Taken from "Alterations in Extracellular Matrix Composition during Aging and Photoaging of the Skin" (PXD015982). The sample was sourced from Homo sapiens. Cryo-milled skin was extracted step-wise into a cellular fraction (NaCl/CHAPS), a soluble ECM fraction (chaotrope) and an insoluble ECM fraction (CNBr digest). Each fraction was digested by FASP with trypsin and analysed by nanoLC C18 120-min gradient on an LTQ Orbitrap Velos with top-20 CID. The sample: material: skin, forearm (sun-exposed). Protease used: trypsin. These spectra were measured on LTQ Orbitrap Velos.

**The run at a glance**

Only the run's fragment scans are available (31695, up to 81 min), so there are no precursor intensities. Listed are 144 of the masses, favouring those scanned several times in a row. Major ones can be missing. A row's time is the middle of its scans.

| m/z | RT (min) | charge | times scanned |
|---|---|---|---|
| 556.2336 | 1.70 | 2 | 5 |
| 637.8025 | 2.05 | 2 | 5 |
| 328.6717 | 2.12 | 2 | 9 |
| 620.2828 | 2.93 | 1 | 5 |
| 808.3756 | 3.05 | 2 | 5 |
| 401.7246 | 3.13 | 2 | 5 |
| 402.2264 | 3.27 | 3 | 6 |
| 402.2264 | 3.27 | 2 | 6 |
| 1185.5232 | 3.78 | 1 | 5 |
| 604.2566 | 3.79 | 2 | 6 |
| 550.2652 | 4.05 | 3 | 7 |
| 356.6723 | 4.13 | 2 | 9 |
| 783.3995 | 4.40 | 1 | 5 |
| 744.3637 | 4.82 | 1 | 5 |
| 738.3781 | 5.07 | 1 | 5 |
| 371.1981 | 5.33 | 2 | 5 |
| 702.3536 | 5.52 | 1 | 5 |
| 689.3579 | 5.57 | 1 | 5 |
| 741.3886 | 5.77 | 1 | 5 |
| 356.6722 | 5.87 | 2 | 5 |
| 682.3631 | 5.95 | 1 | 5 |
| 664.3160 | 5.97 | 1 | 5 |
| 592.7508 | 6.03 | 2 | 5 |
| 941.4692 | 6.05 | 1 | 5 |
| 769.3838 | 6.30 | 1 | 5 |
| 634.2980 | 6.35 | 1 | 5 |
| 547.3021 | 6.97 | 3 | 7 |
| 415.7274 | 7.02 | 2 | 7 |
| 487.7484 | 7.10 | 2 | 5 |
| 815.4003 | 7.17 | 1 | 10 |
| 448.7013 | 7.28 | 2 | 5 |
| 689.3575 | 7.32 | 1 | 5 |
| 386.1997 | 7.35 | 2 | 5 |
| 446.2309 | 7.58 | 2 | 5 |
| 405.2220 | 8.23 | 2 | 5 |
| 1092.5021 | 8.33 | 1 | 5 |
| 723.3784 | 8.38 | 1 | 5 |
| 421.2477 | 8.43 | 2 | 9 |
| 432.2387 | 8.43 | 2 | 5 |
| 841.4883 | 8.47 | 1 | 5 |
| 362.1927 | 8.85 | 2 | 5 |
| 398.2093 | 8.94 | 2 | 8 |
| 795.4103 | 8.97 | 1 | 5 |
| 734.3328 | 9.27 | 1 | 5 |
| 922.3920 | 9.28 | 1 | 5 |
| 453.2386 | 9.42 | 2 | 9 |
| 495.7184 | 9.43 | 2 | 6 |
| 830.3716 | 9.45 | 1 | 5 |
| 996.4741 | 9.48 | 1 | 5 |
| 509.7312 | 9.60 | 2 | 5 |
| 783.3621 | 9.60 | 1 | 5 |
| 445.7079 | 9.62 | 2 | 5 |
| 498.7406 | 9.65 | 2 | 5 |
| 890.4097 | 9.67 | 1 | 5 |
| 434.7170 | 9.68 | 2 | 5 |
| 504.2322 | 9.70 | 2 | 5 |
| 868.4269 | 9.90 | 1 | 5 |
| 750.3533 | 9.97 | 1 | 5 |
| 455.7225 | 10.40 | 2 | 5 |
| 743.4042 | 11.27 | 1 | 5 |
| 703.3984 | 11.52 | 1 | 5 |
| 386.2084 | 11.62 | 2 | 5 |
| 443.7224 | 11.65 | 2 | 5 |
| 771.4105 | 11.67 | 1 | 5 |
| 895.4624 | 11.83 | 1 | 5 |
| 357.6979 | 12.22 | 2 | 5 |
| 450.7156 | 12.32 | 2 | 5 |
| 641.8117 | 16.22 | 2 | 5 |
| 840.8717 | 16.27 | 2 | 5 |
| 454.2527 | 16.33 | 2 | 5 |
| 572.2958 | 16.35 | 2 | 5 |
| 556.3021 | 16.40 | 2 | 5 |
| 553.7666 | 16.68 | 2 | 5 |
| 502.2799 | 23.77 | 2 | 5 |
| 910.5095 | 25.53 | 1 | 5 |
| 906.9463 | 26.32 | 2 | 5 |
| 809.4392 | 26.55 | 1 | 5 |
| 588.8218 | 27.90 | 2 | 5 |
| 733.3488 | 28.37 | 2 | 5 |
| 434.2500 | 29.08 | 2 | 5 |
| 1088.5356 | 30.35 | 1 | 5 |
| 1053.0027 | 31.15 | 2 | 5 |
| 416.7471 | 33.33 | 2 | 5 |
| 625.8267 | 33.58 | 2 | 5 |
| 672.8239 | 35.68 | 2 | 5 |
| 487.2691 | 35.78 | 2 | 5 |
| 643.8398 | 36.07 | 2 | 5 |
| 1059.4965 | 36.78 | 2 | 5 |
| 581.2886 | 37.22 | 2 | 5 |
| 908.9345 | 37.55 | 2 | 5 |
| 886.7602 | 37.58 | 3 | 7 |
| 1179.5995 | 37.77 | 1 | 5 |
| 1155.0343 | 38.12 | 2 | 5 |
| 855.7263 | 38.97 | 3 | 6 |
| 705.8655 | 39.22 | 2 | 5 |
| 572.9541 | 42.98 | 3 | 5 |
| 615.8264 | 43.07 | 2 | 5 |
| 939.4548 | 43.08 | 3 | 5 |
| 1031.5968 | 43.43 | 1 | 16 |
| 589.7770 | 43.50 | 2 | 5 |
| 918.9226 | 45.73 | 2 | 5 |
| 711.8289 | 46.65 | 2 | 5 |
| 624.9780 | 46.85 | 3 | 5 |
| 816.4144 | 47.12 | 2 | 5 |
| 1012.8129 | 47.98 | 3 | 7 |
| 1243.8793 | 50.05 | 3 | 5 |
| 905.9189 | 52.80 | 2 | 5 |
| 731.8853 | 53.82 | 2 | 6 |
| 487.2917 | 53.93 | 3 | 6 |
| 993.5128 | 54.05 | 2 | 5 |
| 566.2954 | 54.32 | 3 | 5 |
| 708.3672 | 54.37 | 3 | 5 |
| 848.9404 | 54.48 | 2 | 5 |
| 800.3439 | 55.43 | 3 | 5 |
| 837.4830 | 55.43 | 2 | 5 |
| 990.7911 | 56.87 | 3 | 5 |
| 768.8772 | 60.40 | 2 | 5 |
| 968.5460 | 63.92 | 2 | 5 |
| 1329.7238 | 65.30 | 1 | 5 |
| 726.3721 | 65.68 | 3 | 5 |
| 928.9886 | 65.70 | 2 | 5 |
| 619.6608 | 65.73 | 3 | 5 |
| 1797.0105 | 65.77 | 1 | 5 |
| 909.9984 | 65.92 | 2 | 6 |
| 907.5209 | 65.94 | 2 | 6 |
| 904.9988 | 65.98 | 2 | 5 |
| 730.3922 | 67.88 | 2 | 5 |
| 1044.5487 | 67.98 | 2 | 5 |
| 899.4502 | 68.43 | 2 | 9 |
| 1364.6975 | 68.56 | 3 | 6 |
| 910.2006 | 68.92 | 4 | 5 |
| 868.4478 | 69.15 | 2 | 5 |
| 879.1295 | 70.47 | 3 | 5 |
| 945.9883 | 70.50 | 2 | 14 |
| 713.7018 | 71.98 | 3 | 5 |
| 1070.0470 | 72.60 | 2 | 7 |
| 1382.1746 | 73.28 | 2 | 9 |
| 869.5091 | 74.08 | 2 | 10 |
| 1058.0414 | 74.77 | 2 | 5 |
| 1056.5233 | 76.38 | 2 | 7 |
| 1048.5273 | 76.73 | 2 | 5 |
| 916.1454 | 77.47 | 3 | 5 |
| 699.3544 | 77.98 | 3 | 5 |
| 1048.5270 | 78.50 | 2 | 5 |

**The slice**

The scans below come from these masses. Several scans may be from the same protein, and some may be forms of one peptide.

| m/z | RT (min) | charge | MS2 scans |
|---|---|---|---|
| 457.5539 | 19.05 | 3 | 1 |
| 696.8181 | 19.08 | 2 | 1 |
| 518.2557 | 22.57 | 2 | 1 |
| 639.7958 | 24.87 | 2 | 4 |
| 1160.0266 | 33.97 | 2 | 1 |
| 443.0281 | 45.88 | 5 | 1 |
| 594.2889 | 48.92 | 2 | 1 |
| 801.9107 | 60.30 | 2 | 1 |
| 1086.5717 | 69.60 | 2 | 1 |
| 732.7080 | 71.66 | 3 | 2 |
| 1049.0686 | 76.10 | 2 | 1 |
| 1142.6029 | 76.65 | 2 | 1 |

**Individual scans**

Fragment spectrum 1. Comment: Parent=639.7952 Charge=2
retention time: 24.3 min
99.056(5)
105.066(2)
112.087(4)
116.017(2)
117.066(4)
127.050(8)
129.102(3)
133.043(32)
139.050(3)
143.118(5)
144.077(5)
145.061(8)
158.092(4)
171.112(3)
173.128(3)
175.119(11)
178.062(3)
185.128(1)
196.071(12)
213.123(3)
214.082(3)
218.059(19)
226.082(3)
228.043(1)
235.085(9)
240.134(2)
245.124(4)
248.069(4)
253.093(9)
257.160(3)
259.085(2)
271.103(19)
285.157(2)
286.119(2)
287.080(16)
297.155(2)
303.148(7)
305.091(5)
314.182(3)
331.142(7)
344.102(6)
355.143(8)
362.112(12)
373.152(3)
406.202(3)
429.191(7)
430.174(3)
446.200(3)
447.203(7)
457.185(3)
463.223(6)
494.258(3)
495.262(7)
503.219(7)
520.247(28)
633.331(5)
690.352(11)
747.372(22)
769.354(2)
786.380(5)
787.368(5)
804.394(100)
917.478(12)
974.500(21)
Likeliest peptide: GSC[+57.0215]GIGGGIGGGSSR - 0.99
Source protein: Keratin, type I cytoskeletal 14 (KRT14, P02533) (or a close relative)
Peak assignments: immonium R-NH3 (112.09) | a2 (117.07) | b2-H2O (127.05) | immonium C(cam) (133.04) | internal GI-CO (143.12) | b2 (145.06) | y1-NH3 (158.09) | internal GI (171.11) | y1 (175.12) | internal C[+57.0215]G (218.06) | y2-NH3 (245.12) | internal SC[+57.0215] (248.07) | internal GIGG (285.16) | b3-H2O (287.08) | b3 (305.09) | internal C[+57.0215]GI (331.14) | b4-H2O (344.10) | b4 (362.11) | y4 (406.20) | y5-NH3 (446.20) | b5-H2O (457.19) | y5 (463.22) | y6-NH3 (503.22) | y6 (520.25) | y7 (633.33) | y8 (690.35) | y9 (747.37) | y10-H2O (786.38) | y10-NH3 (787.37) | y10 (804.39) | y11 (917.48) | y12 (974.50)

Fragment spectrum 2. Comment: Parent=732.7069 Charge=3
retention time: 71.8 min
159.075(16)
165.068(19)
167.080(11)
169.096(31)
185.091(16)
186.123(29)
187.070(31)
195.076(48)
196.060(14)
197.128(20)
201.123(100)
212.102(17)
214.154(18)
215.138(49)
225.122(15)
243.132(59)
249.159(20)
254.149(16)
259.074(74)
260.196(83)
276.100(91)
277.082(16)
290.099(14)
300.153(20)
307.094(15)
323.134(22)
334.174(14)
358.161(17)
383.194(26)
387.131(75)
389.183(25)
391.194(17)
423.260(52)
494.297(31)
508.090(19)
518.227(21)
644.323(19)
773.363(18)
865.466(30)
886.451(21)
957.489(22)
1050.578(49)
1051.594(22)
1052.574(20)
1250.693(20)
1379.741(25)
Likeliest peptide: ADLEM[+15.9949]QIESLK[+57.0215]EELAYLK - 0.75
Source protein: Keratin, type I cytoskeletal 14 (KRT14, P02533) (or a close relative), if the peptide is right
Peak assignments: a2 (159.08) | b2 (187.07) | y2 (260.20) | b3 (300.15) | internal DLE (358.16) | internal M[+15.9949]QI (389.18) | y3 (423.26) | y4 (494.30) | internal LEM[+15.9949]Q (518.23) | y7 (865.47) | y8 (1050.58) | y10 (1250.69) | y11 (1379.74)

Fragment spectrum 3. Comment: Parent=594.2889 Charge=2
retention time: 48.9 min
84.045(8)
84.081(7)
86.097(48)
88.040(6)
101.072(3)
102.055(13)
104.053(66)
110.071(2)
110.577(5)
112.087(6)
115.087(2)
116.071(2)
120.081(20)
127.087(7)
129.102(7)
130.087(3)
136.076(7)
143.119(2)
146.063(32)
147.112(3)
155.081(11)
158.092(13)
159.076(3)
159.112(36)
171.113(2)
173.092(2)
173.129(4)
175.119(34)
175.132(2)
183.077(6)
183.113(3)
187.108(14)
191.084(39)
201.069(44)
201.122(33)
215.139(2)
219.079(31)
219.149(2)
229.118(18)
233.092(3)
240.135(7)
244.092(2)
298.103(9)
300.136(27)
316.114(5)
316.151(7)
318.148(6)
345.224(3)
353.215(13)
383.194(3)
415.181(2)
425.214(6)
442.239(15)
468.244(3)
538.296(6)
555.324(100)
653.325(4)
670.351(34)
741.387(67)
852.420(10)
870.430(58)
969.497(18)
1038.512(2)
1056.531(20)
Likeliest peptide: MSVEADIN[-17.0265]GLR - 0.75
Source protein: Keratin, type I cytoskeletal 14 (KRT14, P02533) (or a close relative), if the peptide is right
Peak assignments: immonium E-H2O (84.05) | immonium L/I (86.10) | immonium D (88.04) | immonium E (102.06) | immonium M (104.05) | immonium R-NH3 (112.09) | internal GL-CO (143.12) | y1-NH3 (158.09) | internal SV-CO (159.11) | internal GL (171.11) | y1 (175.12) | internal SV (187.11) | a2 (191.08) | b2-H2O (201.07) | internal VE-CO (201.12) | b2 (219.08) | internal VE (229.12) | internal EAD-H2O (298.10) | b3-H2O (300.14) | internal EAD (316.11) | internal SVE (316.15) | b3 (318.15) | y3 (345.22) | internal VEAD (415.18) | y4-NH3 (425.21) | y4 (442.24) | y5-NH3 (538.30) | y5 (555.32) | y6-NH3 (653.33) | y6 (670.35) | y7 (741.39) | y8-H2O (852.42) | y8 (870.43) | y9 (969.50) | y10-H2O (1038.51) | y10 (1056.53)

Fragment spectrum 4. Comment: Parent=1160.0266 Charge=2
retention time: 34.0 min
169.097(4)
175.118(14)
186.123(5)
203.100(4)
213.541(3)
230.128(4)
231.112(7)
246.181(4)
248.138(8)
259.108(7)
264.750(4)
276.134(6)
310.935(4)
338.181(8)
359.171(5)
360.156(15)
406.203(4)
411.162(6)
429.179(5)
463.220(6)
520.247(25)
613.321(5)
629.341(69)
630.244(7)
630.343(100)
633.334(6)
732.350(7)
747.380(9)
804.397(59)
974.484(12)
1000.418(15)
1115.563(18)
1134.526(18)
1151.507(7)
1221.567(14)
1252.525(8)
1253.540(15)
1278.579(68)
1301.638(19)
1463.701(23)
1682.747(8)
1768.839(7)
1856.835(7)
Compared with scan 1, this peptide measures about 1040.46 Da heavier. Recurring here: scan 1's y1, y4, y5, y6, y7, y9, y10 and y12.
Likeliest peptide: QFTSSSSMK[+57.0215]GSC[+57.0215]GIGGGIGGGSSR - 0.90
Source protein: Keratin, type I cytoskeletal 14 (KRT14, P02533) (or a close relative)
Peak assignments: y1 (175.12) | a2 (248.14) | b2-NH3 (259.11) | b2 (276.13) | b3-H2O (359.17) | b3-NH3 (360.16) | y4 (406.20) | y5 (463.22) | y6 (520.25) | y7 (633.33) | y16^2 (732.35) | y9 (747.38) | y10 (804.40) | y12 (974.48) | y13 (1134.53) | p-NH3^2 (1151.51) | y14 (1221.57) | y15 (1278.58) | y16 (1463.70) | y19 (1768.84) | b19 (1856.84)

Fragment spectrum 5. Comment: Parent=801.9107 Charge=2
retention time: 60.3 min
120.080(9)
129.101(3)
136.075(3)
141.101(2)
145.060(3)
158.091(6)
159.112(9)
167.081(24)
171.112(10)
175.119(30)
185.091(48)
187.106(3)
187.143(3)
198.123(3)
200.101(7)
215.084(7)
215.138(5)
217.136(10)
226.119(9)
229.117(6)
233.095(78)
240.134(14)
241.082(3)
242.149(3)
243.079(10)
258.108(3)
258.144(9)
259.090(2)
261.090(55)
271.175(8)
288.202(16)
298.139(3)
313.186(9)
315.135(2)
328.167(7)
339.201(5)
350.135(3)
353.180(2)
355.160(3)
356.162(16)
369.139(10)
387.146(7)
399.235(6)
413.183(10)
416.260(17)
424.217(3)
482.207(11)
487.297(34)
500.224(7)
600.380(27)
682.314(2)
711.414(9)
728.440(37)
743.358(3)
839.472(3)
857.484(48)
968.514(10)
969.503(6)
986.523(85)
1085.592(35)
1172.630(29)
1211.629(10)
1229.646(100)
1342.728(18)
Likeliest peptide: EMIGSVEEQLAQLR - 0.99
Source protein: Keratin, type I cytoskeletal 14 (KRT14, P02533) (or a close relative)
Peak assignments: internal GS (145.06) | y1-NH3 (158.09) | internal SV-CO (159.11) | internal IG (171.11) | y1 (175.12) | internal SV (187.11) | internal AQ (200.10) | internal VE (229.12) | a2 (233.10) | internal IGS-H2O (240.13) | internal EE-H2O (241.08) | internal QL (242.15) | b2-H2O (243.08) | internal EQ (258.11) | internal IGS (258.14) | internal EE (259.09) | b2 (261.09) | y2-NH3 (271.18) | y2 (288.20) | internal QLA (313.19) | b3-H2O (356.16) | y3-NH3 (399.24) | b4-H2O (413.18) | y3 (416.26) | y4 (487.30) | y5 (600.38) | y6-NH3 (711.41) | y6 (728.44) | y7-H2O (839.47) | y7 (857.48) | y8-H2O (968.51) | y8-NH3 (969.50) | y8 (986.52) | y9 (1085.59) | y10 (1172.63) | y11-H2O (1211.63) | y11 (1229.65) | y12 (1342.73)

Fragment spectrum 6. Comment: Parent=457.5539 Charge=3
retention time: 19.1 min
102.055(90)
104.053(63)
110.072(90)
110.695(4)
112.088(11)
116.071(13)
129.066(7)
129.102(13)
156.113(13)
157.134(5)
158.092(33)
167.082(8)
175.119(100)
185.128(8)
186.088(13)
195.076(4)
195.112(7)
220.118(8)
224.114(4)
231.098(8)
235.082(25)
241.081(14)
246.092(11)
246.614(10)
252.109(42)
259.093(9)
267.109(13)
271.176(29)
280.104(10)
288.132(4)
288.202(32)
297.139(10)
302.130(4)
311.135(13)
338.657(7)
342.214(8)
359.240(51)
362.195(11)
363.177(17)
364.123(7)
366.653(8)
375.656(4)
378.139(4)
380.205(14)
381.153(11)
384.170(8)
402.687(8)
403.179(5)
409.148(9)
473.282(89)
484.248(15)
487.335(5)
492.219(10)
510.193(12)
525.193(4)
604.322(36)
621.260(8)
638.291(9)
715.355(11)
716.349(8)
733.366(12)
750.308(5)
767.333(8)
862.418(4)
Likeliest peptide: KNHEEEMNALR - 0.99
Source protein: Keratin, type I cytoskeletal 14 (KRT14, P02533) (or a close relative)
Peak assignments: immonium E (102.06) | immonium M (104.05) | immonium H (110.07) | immonium R-NH3 (112.09) | internal AL-CO (157.13) | y1-NH3 (158.09) | y1 (175.12) | internal AL (185.13) | internal NA (186.09) | internal NH-CO (224.11) | internal EE-CO (231.10) | internal EE-H2O (241.08) | internal MN (246.09) | b4-NH3^2 (246.61) | internal NH (252.11) | internal EE (259.09) | internal HE (267.11) | y2-NH3 (271.18) | y2 (288.20) | b5-NH3^2 (311.14) | y3-NH3 (342.21) | y3 (359.24) | b3-H2O (362.20) | b3-NH3 (363.18) | b6-NH3^2 (375.66) | b3 (380.21) | internal NHE (381.15) | b6^2 (384.17) | y4 (473.28) | b4-NH3 (492.22) | internal NHEE (510.19) | internal HEEE (525.19) | y5 (604.32) | b5-NH3 (621.26) | b5 (638.29) | y6-H2O (715.36) | y6-NH3 (716.35) | y6 (733.37) | b6-NH3 (750.31) | b6 (767.33) | y7 (862.42)

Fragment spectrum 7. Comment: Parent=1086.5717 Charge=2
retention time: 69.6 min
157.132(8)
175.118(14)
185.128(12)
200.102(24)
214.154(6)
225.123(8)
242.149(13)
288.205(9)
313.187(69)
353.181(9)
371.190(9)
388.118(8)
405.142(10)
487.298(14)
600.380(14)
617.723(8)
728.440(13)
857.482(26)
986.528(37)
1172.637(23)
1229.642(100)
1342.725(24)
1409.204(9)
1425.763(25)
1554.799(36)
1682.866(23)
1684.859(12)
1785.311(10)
Compared with scan 5, this peptide measures about 569.32 Da heavier. Shared peaks include that scan's y4, y5, y6, y7, y8, y10, y11 and y12.
Likeliest peptide: LAQIQEM[+15.9949]IGSVEEQLAQLR - 0.99
Source protein: Keratin, type I cytoskeletal 14 (KRT14, P02533) (or a close relative)
Peak assignments: a2 (157.13) | y1 (175.12) | b2 (185.13) | internal AQ (200.10) | internal QI-CO (214.15) | internal QI (242.15) | y2 (288.21) | b3 (313.19) | internal IQE-H2O (353.18) | internal IQE (371.19) | internal QEM[+15.9949] (405.14) | y4 (487.30) | y5 (600.38) | y6 (728.44) | y7 (857.48) | y8 (986.53) | y10 (1172.64) | y11 (1229.64) | y12 (1342.73) | y13-CH4SO (1425.76) | y14-CH4SO (1554.80) | y15-CH4SO (1682.87)

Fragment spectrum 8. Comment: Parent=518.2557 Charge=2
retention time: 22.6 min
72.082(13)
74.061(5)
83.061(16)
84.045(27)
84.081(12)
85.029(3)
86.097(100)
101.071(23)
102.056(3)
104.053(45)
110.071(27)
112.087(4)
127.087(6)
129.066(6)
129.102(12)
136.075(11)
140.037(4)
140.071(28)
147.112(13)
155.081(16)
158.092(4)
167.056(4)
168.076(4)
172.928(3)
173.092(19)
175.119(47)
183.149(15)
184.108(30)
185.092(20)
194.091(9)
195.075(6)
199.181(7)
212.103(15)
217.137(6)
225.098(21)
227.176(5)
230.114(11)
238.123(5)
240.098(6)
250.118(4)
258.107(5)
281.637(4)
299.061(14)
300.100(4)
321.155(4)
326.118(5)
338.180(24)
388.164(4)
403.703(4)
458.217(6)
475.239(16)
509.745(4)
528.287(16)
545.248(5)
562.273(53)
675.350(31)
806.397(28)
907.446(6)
Likeliest peptide: QTMLSHYR - 0.99
Source protein: Tripartite motif-containing protein 29 (TRIM29, Q14134)
Peak assignments: immonium T (74.06) | immonium Q-NH3 (84.05) | immonium L/I (86.10) | a1 (101.07) | immonium M (104.05) | immonium H (110.07) | immonium R-NH3 (112.09) | immonium Y (136.08) | y1-NH3 (158.09) | y1 (175.12) | b2-H2O (212.10) | internal SH (225.10) | b2 (230.11) | y4^2 (281.64) | y2-NH3 (321.16) | y2 (338.18) | internal SHY (388.16) | y6^2 (403.70) | y3-NH3 (458.22) | y3 (475.24) | p-NH3^2 (509.75) | y4-NH3 (545.25) | y4 (562.27) | y5 (675.35) | y6 (806.40) | y7 (907.45)

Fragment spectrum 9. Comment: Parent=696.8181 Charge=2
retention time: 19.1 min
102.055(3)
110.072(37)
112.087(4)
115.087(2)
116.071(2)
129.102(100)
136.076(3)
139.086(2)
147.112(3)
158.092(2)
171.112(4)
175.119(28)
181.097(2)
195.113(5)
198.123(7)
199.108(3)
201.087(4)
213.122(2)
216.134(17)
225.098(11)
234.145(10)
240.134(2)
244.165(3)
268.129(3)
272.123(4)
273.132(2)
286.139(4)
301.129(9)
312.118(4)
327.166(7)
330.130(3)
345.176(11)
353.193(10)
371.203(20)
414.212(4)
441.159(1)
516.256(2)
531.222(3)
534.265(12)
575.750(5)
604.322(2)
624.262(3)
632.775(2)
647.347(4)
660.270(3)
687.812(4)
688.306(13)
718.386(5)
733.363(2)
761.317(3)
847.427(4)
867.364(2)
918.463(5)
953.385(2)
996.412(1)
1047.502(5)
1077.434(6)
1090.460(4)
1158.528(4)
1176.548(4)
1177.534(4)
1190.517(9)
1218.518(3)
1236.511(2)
Compared with scan 6, this peptide measures about 21.98 Da heavier. The peaks in common include scan 6's y1, y5 and y6. Moved by the same mass: that scan's b5 to 660.27.
Likeliest peptide: KNHEEEMNALR with a sodium ion in place of a proton (+21.982 Da); the site is not settled - 0.75
Source protein: Keratin, type I cytoskeletal 14 (KRT14, P02533) (or a close relative), if the peptide is right
Peak assignments: immonium E (102.06) | immonium H (110.07) | immonium R-NH3 (112.09) | y1-NH3 (158.09) | y1 (175.12) | y9^2 (575.75) | y5 (604.32) | y10-NH3^2 (624.26) | y10^2 (632.78) | b5 (660.27) | p-H2O^2 (687.81) | p-NH3^2 (688.31) | y6 (733.36) | y8-NH3 (996.41) | a10 (1190.52) | b10 (1218.52)

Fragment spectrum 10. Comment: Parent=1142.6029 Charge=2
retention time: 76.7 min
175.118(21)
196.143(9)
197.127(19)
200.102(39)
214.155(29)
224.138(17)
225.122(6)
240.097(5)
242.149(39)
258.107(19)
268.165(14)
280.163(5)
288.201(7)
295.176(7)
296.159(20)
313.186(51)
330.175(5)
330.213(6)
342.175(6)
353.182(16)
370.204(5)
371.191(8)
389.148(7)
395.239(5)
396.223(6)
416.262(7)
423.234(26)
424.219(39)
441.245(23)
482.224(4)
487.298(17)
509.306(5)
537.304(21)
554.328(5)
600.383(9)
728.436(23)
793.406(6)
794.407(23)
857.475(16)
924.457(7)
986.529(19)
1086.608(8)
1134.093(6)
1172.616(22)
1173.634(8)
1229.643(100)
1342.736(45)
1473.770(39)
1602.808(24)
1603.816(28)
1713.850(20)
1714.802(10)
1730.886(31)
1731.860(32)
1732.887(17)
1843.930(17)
Relative to scan 5, the neutral mass is about 681.38 Da heavier. The peaks in common include scan 5's y4, y5, y6, y7, y8, y10, y11 and y12.
Likeliest peptide: QLAQIQEMIGSVEEQLAQLR - 0.99
Source protein: Keratin, type I cytoskeletal 14 (KRT14, P02533) (or a close relative)
Peak assignments: y1 (175.12) | internal AQ (200.10) | a2 (214.16) | b2-H2O (224.14) | b2-NH3 (225.12) | internal QE-H2O (240.10) | b2 (242.15) | internal QE (258.11) | y2 (288.20) | b3-H2O (295.18) | b3-NH3 (296.16) | b3 (313.19) | internal IQE-H2O (353.18) | internal QIQ (370.20) | internal IQE (371.19) | internal QEM (389.15) | y3 (416.26) | b4-H2O (423.23) | b4-NH3 (424.22) | b4 (441.25) | y4 (487.30) | b5-NH3 (537.30) | b5 (554.33) | y5 (600.38) | y6 (728.44) | b7-H2O (793.41) | b7-NH3 (794.41) | y7 (857.48) | b8-H2O (924.46) | y8 (986.53) | p-NH3^2 (1134.09) | y10 (1172.62) | y11 (1229.64) | y12 (1342.74) | y13 (1473.77) | y14 (1602.81) | y14 isotope (1603.82) | y15-NH3 (1713.85) | y15 (1730.89) | y16 (1843.93)

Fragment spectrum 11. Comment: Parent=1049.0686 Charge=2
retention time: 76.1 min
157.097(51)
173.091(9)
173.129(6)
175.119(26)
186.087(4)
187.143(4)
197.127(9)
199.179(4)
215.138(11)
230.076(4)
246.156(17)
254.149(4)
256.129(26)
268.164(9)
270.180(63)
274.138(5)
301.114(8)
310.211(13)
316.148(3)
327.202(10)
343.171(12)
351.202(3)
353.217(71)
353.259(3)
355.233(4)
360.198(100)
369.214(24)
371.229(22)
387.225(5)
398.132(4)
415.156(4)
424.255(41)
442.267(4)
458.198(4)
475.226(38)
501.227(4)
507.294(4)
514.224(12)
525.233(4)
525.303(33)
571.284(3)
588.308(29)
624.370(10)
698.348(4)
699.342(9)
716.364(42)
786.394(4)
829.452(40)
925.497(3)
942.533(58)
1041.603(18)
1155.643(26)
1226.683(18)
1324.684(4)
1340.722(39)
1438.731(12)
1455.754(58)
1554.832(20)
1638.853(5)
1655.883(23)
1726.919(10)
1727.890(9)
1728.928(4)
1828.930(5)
Likeliest peptide: [+43.0058]-ILTATVDNANVLLQIDNAR - 0.90
Source protein: Keratin, type I cytoskeletal 14 (KRT14, P02533) (or a close relative)
Peak assignments: b1 (157.10) | internal TA (173.09) | y1 (175.12) | internal NA (186.09) | internal LT-CO (187.14) | internal LT-H2O (197.13) | internal LT (215.14) | internal DN (230.08) | y2 (246.16) | internal TAT-H2O (256.13) | b2 (270.18) | internal TAT (274.14) | internal DNA (301.11) | internal TVD (316.15) | internal NVL (327.20) | y3-NH3 (343.17) | b3-H2O (353.22) | internal LLQ (355.23) | y3 (360.20) | b3 (371.23) | internal LTAT (387.23) | internal DNAN (415.16) | b4-H2O (424.26) | b4 (442.27) | y4-NH3 (458.20) | y4 (475.23) | b5-H2O (525.30) | y5-NH3 (571.28) | y5 (588.31) | b6-H2O (624.37) | y6-NH3 (699.34) | y6 (716.36) | y7 (829.45) | y8 (942.53) | y9 (1041.60) | y10 (1155.64) | y11 (1226.68) | y12 (1340.72) | y13-NH3 (1438.73) | y13 (1455.75) | y14 (1554.83) | y15-NH3 (1638.85) | y15 (1655.88) | y16 (1726.92)

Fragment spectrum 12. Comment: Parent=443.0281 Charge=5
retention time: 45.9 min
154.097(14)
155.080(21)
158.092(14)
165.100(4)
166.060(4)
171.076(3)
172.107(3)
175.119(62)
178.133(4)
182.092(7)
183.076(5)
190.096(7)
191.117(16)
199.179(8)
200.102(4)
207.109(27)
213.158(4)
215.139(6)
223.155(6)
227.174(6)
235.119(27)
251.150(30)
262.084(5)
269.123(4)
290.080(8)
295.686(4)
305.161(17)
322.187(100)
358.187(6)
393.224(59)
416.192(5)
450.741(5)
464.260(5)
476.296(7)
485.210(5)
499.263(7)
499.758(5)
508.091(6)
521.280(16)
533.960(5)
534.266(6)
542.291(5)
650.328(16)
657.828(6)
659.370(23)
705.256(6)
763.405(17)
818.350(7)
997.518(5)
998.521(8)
Likeliest peptide: QASFC[+57.0215]ELHLKPHLEGAAFR - 0.99
Source protein: Tripartite motif-containing protein 29 (TRIM29, Q14134)
Peak assignments: y1-NH3 (158.09) | a2 (172.11) | y1 (175.12) | b2-H2O (182.09) | b2-NH3 (183.08) | b2 (200.10) | internal LH-CO (223.16) | internal PH (235.12) | internal LH (251.15) | internal C[+57.0215]E-CO (262.08) | b3-H2O (269.12) | internal C[+57.0215]E (290.08) | y2-NH3 (305.16) | y2 (322.19) | y3 (393.22) | b4-H2O (416.19) | y8^2 (450.74) | y4 (464.26) | internal HLKP (476.30) | y9^2 (499.26) | y5 (521.28) | internal PHLEG (534.27) | y6 (650.33) | b6-H2O (705.26) | y7 (763.41) | b7-H2O (818.35) | y9 (997.52)

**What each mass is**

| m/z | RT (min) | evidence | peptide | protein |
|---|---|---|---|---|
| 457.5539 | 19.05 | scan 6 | KNHEEEMNALR | KRT14 (or a close relative) |
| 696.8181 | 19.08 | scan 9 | KNHEEEMNALR with a sodium ion in place of a proton (+21.982 Da); the site is not settled (uncertain) | KRT14 (or a close relative), if the peptide is right |
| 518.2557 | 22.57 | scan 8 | QTMLSHYR | TRIM29 |
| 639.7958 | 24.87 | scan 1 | GSC[+57.0215]GIGGGIGGGSSR | KRT14 (or a close relative) |
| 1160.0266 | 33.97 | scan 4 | QFTSSSSMK[+57.0215]GSC[+57.0215]GIGGGIGGGSSR | KRT14 (or a close relative) |
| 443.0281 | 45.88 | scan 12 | QASFC[+57.0215]ELHLKPHLEGAAFR | TRIM29 |
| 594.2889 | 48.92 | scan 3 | MSVEADIN[-17.0265]GLR (uncertain) | KRT14 (or a close relative), if the peptide is right |
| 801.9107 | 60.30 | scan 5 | EMIGSVEEQLAQLR | KRT14 (or a close relative) |
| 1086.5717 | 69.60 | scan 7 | LAQIQEM[+15.9949]IGSVEEQLAQLR | KRT14 (or a close relative) |
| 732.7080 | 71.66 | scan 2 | ADLEM[+15.9949]QIESLK[+57.0215]EELAYLK (uncertain) | KRT14 (or a close relative), if the peptide is right |
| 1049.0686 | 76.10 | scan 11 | [+43.0058]-ILTATVDNANVLLQIDNAR | KRT14 (or a close relative) |
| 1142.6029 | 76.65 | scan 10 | QLAQIQEMIGSVEEQLAQLR | KRT14 (or a close relative) |

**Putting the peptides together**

- Scans 1, 4, 5, 6, 7, 10 and 11: 7 peptides of Keratin, type I cytoskeletal 14 (KRT14, P02533). These scans cover residues 7-30, 176-194, 251-261 and 369-388 of its 472 residues. 3 of the peptides could also come from a close relative. Scans 2, 3 and 9 may belong here too.
- Scans 8 and 12: 2 peptides of Tripartite motif-containing protein 29 (TRIM29, Q14134). These scans cover residues 191-209 and 565-572 of its 588 residues.